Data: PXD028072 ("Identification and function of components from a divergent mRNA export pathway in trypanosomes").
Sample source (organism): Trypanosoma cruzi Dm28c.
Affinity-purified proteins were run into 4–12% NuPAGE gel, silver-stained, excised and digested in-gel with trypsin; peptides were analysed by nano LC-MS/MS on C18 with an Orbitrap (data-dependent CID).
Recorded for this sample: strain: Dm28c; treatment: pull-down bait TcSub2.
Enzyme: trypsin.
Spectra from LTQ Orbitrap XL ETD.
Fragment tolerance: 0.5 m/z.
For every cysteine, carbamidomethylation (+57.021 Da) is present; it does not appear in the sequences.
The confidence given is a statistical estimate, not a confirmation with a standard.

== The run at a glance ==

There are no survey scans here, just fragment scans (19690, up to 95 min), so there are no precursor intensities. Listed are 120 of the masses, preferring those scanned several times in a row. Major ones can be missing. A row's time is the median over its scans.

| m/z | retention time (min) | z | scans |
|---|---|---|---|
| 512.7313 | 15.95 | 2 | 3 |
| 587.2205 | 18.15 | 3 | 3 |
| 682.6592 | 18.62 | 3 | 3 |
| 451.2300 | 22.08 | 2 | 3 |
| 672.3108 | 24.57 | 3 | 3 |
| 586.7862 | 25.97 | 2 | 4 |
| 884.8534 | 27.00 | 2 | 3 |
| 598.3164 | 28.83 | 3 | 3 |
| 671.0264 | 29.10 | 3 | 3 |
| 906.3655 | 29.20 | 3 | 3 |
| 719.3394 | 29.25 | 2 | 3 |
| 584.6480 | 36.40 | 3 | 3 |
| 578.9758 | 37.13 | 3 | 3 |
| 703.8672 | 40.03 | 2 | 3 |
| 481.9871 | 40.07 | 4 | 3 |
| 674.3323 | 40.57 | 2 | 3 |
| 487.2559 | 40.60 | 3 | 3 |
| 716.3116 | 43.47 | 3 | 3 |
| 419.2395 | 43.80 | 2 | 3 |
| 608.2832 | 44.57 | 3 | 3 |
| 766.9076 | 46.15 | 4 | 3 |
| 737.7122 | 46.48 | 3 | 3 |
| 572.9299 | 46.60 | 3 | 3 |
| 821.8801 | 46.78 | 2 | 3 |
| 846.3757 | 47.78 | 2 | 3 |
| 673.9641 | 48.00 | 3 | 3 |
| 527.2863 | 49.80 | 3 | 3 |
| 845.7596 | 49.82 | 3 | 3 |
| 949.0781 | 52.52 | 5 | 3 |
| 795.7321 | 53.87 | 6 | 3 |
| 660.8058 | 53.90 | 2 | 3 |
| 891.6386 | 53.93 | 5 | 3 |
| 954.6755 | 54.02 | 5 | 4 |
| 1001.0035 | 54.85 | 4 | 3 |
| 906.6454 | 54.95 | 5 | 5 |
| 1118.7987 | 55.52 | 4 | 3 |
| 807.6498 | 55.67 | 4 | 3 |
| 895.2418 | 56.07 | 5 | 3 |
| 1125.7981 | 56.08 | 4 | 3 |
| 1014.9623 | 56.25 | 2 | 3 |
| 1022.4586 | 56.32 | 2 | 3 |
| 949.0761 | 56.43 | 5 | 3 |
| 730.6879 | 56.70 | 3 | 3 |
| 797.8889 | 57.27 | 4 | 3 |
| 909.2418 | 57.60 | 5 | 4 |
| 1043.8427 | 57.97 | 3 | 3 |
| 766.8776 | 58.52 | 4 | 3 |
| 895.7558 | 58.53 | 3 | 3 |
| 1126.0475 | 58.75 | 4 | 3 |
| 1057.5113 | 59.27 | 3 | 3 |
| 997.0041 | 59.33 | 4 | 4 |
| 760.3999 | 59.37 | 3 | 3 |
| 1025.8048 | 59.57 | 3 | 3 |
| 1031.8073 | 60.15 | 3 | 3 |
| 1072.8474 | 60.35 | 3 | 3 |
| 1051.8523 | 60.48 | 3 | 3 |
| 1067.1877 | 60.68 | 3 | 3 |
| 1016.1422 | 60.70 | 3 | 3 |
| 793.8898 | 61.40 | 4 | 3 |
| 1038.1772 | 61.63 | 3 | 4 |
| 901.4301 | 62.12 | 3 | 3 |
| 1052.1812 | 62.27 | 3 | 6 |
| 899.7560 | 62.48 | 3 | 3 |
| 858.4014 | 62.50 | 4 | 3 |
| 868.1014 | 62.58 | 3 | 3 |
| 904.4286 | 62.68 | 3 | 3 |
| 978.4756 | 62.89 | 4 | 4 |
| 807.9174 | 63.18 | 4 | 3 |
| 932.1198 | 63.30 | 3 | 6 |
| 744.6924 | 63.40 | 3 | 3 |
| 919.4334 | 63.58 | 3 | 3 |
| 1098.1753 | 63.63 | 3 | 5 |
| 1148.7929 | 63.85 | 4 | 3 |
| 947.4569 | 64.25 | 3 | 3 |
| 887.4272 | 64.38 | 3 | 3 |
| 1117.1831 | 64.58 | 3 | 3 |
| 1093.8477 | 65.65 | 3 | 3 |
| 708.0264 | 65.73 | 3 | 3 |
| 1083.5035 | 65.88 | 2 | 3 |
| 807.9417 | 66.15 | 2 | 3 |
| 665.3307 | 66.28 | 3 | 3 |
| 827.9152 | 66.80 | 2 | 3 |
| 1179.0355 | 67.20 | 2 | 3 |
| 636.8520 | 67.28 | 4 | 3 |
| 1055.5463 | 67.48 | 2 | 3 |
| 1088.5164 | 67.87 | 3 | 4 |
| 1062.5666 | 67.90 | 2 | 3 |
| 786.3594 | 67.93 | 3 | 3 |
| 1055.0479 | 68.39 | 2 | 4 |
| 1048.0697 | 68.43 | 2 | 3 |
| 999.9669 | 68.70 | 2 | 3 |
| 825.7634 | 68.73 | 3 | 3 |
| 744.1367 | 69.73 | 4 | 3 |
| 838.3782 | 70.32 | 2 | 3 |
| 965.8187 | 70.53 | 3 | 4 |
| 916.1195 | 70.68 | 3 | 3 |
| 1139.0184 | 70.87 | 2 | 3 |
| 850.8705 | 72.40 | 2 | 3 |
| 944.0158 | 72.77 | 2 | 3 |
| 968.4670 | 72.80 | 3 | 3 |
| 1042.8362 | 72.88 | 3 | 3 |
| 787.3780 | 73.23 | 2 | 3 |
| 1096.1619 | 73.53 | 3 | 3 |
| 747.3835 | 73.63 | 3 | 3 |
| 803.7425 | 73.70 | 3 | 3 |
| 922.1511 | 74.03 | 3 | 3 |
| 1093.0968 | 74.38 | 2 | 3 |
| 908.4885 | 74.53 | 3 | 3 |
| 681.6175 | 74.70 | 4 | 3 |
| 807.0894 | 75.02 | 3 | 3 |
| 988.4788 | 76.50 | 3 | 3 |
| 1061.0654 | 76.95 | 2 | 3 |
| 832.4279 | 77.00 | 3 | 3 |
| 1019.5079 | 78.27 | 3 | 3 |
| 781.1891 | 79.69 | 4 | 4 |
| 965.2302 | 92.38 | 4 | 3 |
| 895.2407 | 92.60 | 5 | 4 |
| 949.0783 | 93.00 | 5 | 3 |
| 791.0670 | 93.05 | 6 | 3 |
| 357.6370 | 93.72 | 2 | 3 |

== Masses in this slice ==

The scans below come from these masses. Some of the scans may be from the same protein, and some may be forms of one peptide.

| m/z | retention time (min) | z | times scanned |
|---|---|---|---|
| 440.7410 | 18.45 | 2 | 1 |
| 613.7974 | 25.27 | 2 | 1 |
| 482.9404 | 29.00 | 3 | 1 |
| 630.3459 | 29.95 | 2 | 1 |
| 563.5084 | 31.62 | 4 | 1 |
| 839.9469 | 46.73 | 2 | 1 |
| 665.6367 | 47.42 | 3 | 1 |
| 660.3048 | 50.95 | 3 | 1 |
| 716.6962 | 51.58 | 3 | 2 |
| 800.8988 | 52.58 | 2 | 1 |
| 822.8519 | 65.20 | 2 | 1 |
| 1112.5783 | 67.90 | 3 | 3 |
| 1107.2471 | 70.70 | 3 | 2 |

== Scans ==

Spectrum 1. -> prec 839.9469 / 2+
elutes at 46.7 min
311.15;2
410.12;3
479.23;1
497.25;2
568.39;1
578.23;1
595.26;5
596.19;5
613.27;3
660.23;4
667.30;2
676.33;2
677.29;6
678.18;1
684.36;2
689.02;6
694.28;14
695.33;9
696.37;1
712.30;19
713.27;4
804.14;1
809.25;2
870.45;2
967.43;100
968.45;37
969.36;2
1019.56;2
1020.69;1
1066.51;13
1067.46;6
Explained peaks:
- y(7), 660.23
- y(10) +PPI, 967.43
- y(11) +V, 1066.51
- y(14)++ +PNV, 689.02
- b(7), 613.27
- b(8) +V, 712.30
- b(7)-H2O, 595.26
- b(8)-H2O, 694.28
- a(8), 684.36
- b(8) M+1, 713.27
- y(10) M+1, 968.45
- y(11) M+1, 1067.46
Matches:
* SGASPNVVPPISANVGGR (confidence 0.90)

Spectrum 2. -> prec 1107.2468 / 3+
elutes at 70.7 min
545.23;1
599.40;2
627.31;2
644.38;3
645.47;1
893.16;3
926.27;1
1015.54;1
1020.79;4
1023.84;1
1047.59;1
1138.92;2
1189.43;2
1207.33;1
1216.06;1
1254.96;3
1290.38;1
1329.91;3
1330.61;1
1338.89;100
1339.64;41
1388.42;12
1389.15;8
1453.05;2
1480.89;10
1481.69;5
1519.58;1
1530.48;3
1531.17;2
Explained peaks:
- y(21)++, 1254.96
- y(23)++ +PA, 1338.89
- y(24)++ +V, 1388.42
- y(26)++ +GQ, 1480.89
- y(27)++ +V, 1530.48
- y(27)+++, 1020.79
- b(6), 644.38
- y(23)-H2O++, 1329.91
- b(6) M+1, 645.47
Matches:
* LFVGQVPAMTTEEQLRPVFEPYGELLEVK (confidence 0.90)

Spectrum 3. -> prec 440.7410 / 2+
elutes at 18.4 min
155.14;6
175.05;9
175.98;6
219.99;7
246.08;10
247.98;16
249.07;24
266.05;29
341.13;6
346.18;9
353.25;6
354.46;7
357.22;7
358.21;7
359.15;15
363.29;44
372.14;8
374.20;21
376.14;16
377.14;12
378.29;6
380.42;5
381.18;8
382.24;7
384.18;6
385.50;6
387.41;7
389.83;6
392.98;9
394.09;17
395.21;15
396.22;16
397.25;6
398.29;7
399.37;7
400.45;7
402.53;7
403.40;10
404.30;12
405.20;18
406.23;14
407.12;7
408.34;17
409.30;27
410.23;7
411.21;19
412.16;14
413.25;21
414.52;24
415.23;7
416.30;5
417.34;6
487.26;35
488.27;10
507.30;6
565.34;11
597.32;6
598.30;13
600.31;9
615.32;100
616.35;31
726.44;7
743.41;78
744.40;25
Explained peaks:
- y(1) +R, 175.05
- y(2) +A, 246.08
- y(3) +Q, 374.20
- y(4) +L, 487.26
- y(5) +Q, 615.32
- y(6) +Q, 743.41
- y(6)++, 372.14
- b(2) +HQ, 266.05
- b(3) +Q, 394.09
- b(4) +L, 507.30
- y(3)-NH3, 357.22
- y(5)-H2O, 597.32
- y(5)-NH3, 598.30
- y(6)-NH3, 726.44
- b(2)-NH3, 249.07
- b(3)-H2O, 376.14
- y(4) M+1, 488.27
- y(5) M+1, 616.35
- y(6) M+1, 744.40
Matches:
* HQQLQAR (confidence 0.99)

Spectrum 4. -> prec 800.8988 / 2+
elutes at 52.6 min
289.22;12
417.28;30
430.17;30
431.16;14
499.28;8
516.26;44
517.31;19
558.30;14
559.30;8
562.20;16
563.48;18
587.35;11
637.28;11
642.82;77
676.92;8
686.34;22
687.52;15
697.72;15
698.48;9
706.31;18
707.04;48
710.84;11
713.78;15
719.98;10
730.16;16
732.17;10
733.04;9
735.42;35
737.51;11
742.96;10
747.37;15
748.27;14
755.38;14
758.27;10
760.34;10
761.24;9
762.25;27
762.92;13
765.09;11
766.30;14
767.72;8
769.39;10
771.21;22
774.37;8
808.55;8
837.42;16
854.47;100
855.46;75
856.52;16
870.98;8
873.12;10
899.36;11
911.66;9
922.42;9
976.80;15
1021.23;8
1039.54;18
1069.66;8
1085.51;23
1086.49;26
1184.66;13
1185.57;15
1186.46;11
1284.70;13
Explained peaks:
- y(2) +NR, 289.22
- y(3) +Q, 417.28
- y(4) +V, 516.26
- y(7) +PQI, 854.47
- y(9) +GQ, 1039.54
- y(11)++ +PF, 642.82
- b(4), 562.20
- b(6) +GQ, 747.37
- b(9) +PQI, 1085.51
- b(10) +V, 1184.66
- y(4)-NH3, 499.28
- y(7)-NH3, 837.42
- y(4) M+1, 517.31
Matches:
* (ac)-M(ox)QPFGQPQIVQNR (confidence 0.99)

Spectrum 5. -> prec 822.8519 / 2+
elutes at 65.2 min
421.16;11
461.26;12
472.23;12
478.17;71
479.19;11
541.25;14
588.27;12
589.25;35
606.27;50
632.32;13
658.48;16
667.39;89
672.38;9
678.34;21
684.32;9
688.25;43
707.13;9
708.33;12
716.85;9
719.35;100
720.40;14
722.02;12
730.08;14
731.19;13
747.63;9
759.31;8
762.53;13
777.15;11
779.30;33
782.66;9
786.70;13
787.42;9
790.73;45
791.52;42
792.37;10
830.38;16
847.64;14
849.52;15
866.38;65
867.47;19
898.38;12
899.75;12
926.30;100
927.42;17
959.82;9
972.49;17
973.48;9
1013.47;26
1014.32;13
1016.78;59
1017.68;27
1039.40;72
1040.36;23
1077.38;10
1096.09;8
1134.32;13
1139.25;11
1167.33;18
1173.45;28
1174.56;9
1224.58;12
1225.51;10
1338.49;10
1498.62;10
Explained peaks:
- y(3) +NCK, 421.16
- y(4) +G, 478.17
- y(5) +Q, 606.27
- y(6) +L, 719.35
- y(7) +F, 866.38
- y(8) +F, 1013.47
- y(9) +C, 1173.45
- y(10)++ +C, 667.39
- y(11)++ +V, 716.85
- b(4), 472.23
- b(5) +C, 632.32
- b(6) +F, 779.30
- b(7) +F, 926.30
- b(8) +L, 1039.40
- b(9) +Q, 1167.33
- b(10) +G, 1224.58
- b(11) +N, 1338.49
- b(12) +C, 1498.62
- y(5)-H2O, 588.27
- y(5)-NH3, 589.25
- y(4) M+1, 479.19
- y(6) M+1, 720.40
- y(7) M+1, 867.47
- b(7) M+1, 927.42
- y(8) M+1, 1014.32
- b(8) M+1, 1040.36
- y(9) M+1, 1174.56
- b(10) M+1, 1225.51
Matches:
* (pyro)-QTVCCFFLQGNCK (confidence 0.99)

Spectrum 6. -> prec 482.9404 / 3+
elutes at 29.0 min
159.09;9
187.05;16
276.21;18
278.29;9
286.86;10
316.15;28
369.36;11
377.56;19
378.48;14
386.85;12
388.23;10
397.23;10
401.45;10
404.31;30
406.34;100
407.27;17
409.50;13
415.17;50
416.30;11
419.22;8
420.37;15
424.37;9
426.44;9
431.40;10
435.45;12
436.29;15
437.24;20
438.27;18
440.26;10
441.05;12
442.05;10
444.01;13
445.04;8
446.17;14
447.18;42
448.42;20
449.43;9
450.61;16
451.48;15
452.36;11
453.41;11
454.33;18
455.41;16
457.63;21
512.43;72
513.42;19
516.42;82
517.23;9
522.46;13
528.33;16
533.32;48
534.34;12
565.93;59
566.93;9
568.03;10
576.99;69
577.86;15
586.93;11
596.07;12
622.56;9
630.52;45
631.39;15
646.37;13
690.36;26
Explained peaks:
- y(3) +TQR, 404.31
- y(4) +E, 533.32
- y(5) +L, 646.37
- y(8)++ +GGS, 424.37
- y(11)++ +PFV, 596.07
- b(8)++, 401.45
- b(10)++ +LE, 522.46
- y(4) M+1, 534.34
Matches:
* KKPFVGGSLETQR (confidence 0.90)

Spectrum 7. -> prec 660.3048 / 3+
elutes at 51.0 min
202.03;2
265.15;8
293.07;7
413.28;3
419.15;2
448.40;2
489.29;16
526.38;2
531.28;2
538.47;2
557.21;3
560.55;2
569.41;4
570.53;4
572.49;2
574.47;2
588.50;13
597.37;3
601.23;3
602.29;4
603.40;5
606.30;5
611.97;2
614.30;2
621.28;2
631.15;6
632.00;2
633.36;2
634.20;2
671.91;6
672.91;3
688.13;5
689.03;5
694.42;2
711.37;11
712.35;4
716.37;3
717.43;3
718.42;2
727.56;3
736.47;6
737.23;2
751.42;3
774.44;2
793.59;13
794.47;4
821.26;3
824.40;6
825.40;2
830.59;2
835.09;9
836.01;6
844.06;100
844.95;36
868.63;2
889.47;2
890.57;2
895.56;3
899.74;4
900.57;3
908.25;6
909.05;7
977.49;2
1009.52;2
Explained peaks:
- y(3) +HEK, 413.28
- y(4) +L, 526.38
- y(6) +NA, 711.37
- y(7) +I, 824.40
- y(8) +A, 895.56
- y(9) +N, 1009.52
- y(12)++ +MAM, 671.91
- y(13)++ +E, 736.47
- y(14)++ +N, 793.59
- y(15)++ +T, 844.06
- b(2) +YE, 293.07
- y(15)-H2O++, 835.09
- b(7)-H2O, 821.26
- a(2), 265.15
- y(6) M+1, 712.35
- y(7) M+1, 825.40
Matches:
* YETNEMAMNAINALHEK (confidence 0.99)

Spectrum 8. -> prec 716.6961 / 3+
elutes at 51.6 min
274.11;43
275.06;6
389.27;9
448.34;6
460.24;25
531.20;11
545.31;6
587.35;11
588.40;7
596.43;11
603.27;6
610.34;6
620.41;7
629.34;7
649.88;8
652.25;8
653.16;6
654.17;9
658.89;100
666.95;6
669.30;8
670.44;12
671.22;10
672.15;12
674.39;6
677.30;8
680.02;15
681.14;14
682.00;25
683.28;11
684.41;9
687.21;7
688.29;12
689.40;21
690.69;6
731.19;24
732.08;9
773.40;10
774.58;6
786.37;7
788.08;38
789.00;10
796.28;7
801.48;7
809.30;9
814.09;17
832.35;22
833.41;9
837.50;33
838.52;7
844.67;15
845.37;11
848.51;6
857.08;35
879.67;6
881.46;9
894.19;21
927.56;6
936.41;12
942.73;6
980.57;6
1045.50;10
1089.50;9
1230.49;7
Explained peaks:
- y(4), 460.24
- y(5) +A, 531.20
- y(7) +NQ, 773.40
- y(8) +Y, 936.41
- y(11)++ +PSV, 610.34
- y(12)++ +P, 658.89
- y(16)++, 857.08
- b(8), 731.19
- b(9) +T, 832.35
- b(14)++, 688.29
- b(16)++ +NQ, 809.30
- b(17)++ +A, 845.37
- y(12)-H2O++, 649.88
- b(8) M+1, 732.08
- y(7) M+1, 774.58
- b(9) M+1, 833.41
Matches:
* GGFSSPVVTPPSVYNQAPSTR (confidence 0.90)

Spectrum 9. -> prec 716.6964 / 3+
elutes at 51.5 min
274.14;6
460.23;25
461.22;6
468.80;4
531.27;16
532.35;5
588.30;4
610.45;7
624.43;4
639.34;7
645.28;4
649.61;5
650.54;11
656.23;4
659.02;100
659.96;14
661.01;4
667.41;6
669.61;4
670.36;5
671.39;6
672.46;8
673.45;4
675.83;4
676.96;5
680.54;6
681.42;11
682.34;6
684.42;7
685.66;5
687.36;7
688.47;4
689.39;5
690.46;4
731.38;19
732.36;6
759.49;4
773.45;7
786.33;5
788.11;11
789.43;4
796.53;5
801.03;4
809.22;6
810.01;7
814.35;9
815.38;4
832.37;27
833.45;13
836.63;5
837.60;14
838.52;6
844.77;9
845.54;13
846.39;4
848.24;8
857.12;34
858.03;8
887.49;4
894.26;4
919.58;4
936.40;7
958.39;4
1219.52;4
Same precursor as scan 8 and at about the same time. Recurring here: scan 8's b(9), y(4), y(5), y(7), y(8), y(11)++, y(12)++ and y(16)++.
Explained peaks:
- y(4), 460.23
- y(5) +A, 531.27
- y(7) +NQ, 773.45
- y(8) +Y, 936.40
- y(11) +PSV, 1219.52
- y(11)++, 610.45
- y(12)++ +P, 659.02
- y(16)++, 857.12
- b(8), 731.38
- b(9) +T, 832.37
- b(17)++, 844.77
- b(9)-H2O, 814.35
- y(4) M+1, 461.22
- y(5) M+1, 532.35
- b(8) M+1, 732.36
- b(9)-H2O M+1, 815.38
- b(9) M+1, 833.45
Matches:
* GGFSSPVVTPPSVYNQAPSTR (confidence 0.90)

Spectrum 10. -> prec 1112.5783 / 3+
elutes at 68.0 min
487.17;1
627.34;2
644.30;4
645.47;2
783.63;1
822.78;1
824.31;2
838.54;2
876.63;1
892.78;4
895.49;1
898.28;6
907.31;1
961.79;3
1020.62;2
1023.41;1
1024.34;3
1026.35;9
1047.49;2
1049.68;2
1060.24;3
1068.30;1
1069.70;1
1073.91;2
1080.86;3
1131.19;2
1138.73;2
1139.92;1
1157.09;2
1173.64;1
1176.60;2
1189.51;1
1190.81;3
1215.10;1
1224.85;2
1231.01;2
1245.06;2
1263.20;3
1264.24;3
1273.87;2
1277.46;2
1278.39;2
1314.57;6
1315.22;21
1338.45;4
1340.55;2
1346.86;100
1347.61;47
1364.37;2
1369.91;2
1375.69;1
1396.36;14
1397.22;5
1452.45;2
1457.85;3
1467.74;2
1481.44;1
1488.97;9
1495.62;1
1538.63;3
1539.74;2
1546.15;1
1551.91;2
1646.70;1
Against scan 2, the neutral mass is about 15.99 Da heavier. The peaks in common include scan 2's b(6). Shifted by that mass, divided by the ion's charge: scan 2's y(23)++ to 1346.86, y(24)++ to 1396.36, y(26)++ to 1488.97, y(27)++ to 1538.63, y(27)+++ to 1026.35.
Explained peaks:
- y(9), 1047.49
- y(19)++, 1138.73
- y(23)++, 1346.86
- y(23)+++, 898.28
- y(24)++ +V, 1396.36
- y(26)++ +GQ, 1488.97
- y(27)++ +V, 1538.63
- y(27)+++, 1026.35
- b(6), 644.30
- b(19)++, 1080.86
- b(6)-NH3, 627.34
- b(6) M+1, 645.47
Matches:
* LFVGQVPAM(ox)TTEEQLRPVFEPYGELLEVK (confidence 0.90)

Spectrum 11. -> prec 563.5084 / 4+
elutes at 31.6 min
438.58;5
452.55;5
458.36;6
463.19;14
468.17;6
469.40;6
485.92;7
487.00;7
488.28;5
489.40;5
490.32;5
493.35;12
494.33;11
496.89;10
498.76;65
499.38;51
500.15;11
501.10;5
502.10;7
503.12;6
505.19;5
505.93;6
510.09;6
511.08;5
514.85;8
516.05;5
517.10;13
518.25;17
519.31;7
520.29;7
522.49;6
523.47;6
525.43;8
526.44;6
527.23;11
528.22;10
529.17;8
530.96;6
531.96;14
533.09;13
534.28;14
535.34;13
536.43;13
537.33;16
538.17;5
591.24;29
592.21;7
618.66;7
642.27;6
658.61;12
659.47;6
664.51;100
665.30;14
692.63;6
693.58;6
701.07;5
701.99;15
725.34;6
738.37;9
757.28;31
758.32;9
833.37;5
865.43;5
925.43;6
Explained peaks:
- y(3) +QCR, 463.19
- y(4) +A, 534.28
- y(5) +G, 591.24
- y(6) +F, 738.37
- y(16)+++, 664.51
- b(4), 527.23
- b(5) +D, 642.27
- b(6) or b(12)++, 757.28
- y(5) M+1, 592.21
Matches:
* FLHEDDSKRPCQFGAQCR (confidence 0.99)

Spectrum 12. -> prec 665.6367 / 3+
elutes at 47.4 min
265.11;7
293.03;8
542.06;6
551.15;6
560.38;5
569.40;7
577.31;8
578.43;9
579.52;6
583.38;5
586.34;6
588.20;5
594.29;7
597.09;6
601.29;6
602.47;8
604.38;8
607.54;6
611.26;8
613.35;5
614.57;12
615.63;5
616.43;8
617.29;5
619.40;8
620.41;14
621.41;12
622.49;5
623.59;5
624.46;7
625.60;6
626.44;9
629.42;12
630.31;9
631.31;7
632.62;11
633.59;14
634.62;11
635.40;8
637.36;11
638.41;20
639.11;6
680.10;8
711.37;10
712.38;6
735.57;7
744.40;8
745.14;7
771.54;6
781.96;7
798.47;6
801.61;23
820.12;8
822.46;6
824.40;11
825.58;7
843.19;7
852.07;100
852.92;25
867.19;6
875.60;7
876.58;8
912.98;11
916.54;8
Against scan 7, the neutral mass is about 16.00 Da heavier. Shared peaks include scan 7's b(2), y(6) and y(7). Shifted by that mass, divided by the ion's charge: scan 7's y(13)++ to 744.40, y(14)++ to 801.61, y(15)++ to 852.07.
Explained peaks:
- y(6), 711.37
- y(7) +I, 824.40
- y(11)++, 614.57
- y(13)++ +EM, 744.40
- y(14)++ +N, 801.61
- y(15)++ +T, 852.07
- b(2) +YE, 293.03
- b(5) +TNE, 637.36
- a(2), 265.11
- y(7) M+1, 825.58
Matches:
* YETNEMAM(ox)NAINALHEK (confidence 0.95)

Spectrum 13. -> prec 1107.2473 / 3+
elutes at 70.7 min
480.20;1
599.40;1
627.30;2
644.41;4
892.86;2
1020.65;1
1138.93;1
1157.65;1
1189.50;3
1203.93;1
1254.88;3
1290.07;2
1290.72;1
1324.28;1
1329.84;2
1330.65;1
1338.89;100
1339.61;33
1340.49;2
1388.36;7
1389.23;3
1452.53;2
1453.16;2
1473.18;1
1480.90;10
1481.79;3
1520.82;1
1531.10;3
Same precursor as scan 2 and at about the same time. Recurring here: that scan's b(6), y(21)++, y(23)++, y(24)++ and y(26)++.
Explained peaks:
- y(20)++, 1189.50
- y(21)++ +M, 1254.88
- y(23)++ +PA, 1338.89
- y(24)++ +V, 1388.36
- y(25)++ +Q, 1452.53
- y(26)++ +G, 1480.90
- b(6), 644.41
- y(23)-H2O++, 1329.84
Matches:
* LFVGQVPAMTTEEQLRPVFEPYGELLEVK (confidence 0.90)

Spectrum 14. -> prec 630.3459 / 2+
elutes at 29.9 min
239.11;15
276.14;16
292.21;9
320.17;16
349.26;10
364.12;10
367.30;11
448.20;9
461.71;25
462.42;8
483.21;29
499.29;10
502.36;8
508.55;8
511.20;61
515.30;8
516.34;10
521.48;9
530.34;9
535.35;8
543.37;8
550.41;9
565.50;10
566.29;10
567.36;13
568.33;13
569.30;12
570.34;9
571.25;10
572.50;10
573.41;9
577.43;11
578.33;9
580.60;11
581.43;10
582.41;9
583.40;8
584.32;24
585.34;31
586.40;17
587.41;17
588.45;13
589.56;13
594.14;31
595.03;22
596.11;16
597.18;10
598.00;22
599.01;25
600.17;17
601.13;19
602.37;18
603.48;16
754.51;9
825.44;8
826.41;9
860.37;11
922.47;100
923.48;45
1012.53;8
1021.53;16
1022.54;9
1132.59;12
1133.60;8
Explained peaks:
- y(4), 499.29
- y(7) +PQT, 825.44
- y(8) +P, 922.47
- y(8)++, 461.71
- y(9) +V, 1021.53
- y(9)++, 511.20
- b(2) +HT, 239.11
- b(10)++, 543.37
- y(3)-H2O, 367.30
- y(9)-H2O++, 502.36
- b(3)-H2O, 320.17
- b(5)-NH3, 515.30
- y(8) M+1, 923.48
- y(9) M+1, 1022.54
Matches:
* HTVPPQTNPLR (confidence 0.95)

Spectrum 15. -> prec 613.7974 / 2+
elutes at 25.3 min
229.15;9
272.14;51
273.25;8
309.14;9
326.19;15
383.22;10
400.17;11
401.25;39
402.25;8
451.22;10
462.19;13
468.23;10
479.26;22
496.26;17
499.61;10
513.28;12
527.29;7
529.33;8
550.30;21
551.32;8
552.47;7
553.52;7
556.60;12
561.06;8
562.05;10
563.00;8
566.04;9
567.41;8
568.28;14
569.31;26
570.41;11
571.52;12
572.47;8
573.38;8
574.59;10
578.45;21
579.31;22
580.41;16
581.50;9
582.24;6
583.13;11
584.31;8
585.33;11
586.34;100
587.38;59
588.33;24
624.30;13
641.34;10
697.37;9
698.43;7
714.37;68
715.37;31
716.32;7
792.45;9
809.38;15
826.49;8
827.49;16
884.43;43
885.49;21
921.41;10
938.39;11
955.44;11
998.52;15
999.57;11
Explained peaks:
- y(2) +PR, 272.14
- y(3) +E, 401.25
- y(4) +Q, 529.33
- y(5) +G, 586.34
- y(6) +Q, 714.37
- y(7) +L, 827.49
- y(8) +G, 884.43
- y(9) +N, 998.52
- b(2) +NN, 229.15
- b(4) +NG, 400.17
- b(5) +L, 513.28
- b(6) +Q, 641.34
- b(8) +GQ, 826.49
- b(9) +E, 955.44
- y(5)-H2O, 568.28
- y(5)-NH3, 569.31
- y(6)-NH3, 697.37
- b(3)-NH3, 326.19
- b(5)-NH3, 496.26
- b(6)-NH3, 624.30
- b(8)-NH3, 809.38
- b(9)-NH3, 938.39
- b(4)-NH3 or y(3)-H2O, 383.22
- y(3) M+1, 402.25
- y(5)-NH3 M+1, 570.41
- y(6) M+1, 715.37
- y(8) M+1, 885.49
- y(9) M+1, 999.57
Matches:
* NNNGLQGQEPR (confidence 0.99)

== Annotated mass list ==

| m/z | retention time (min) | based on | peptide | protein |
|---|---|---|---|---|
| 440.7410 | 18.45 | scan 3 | HQQLQAR | RNA-binding protein (V5BM16) |
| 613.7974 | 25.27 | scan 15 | NNNGLQGQEPR | RNA-binding protein (V5BM16) |
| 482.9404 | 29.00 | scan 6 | KKPFVGGSLETQR | C3H1-type domain-containing protein (A0A2V2UQS6) |
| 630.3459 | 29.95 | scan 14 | HTVPPQTNPLR | RNA-binding protein (V5BM16) |
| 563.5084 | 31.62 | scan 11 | FLHEDDSKRPCQFGAQCR | C3H1-type domain-containing protein (A0A2V2UQS6) |
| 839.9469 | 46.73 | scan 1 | SGASPNVVPPISANVGGR | RNA-binding protein (V5BM16) |
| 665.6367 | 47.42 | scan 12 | YETNEMAM(ox)NAINALHEK | RNA-binding protein (V5BM16) |
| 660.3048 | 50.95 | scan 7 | YETNEMAMNAINALHEK | RNA-binding protein (V5BM16) |
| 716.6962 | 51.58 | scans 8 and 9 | GGFSSPVVTPPSVYNQAPSTR | RNA-binding protein (V5BM16) |
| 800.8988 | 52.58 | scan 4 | (ac)-M(ox)QPFGQPQIVQNR | C3H1-type domain-containing protein (A0A2V2UQS6) |
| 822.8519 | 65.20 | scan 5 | (pyro)-QTVCCFFLQGNCK | C3H1-type domain-containing protein (A0A2V2UQS6) |
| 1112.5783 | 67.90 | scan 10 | LFVGQVPAM(ox)TTEEQLRPVFEPYGELLEVK | RNA-binding protein (V5BM16) |
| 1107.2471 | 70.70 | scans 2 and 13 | LFVGQVPAMTTEEQLRPVFEPYGELLEVK | RNA-binding protein (V5BM16) |

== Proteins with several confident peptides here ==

- Scans 1, 2, 3, 7, 8, 9, 10, 12, 13, 14 and 15: 7 peptides of RNA-binding protein (TCDM_02352, V5BM16). These scans cover residues 82-110, 127-154, 165-171, 203-220, 283-303 and 358-368 of its 382 residues.
- Scans 4, 5, 6 and 11: 4 peptides of C3H1-type domain-containing protein (C4B63_116g22, A0A2V2UQS6). These scans cover residues 1-13, 109-121, 126-138 and 145-162 of its 204 residues.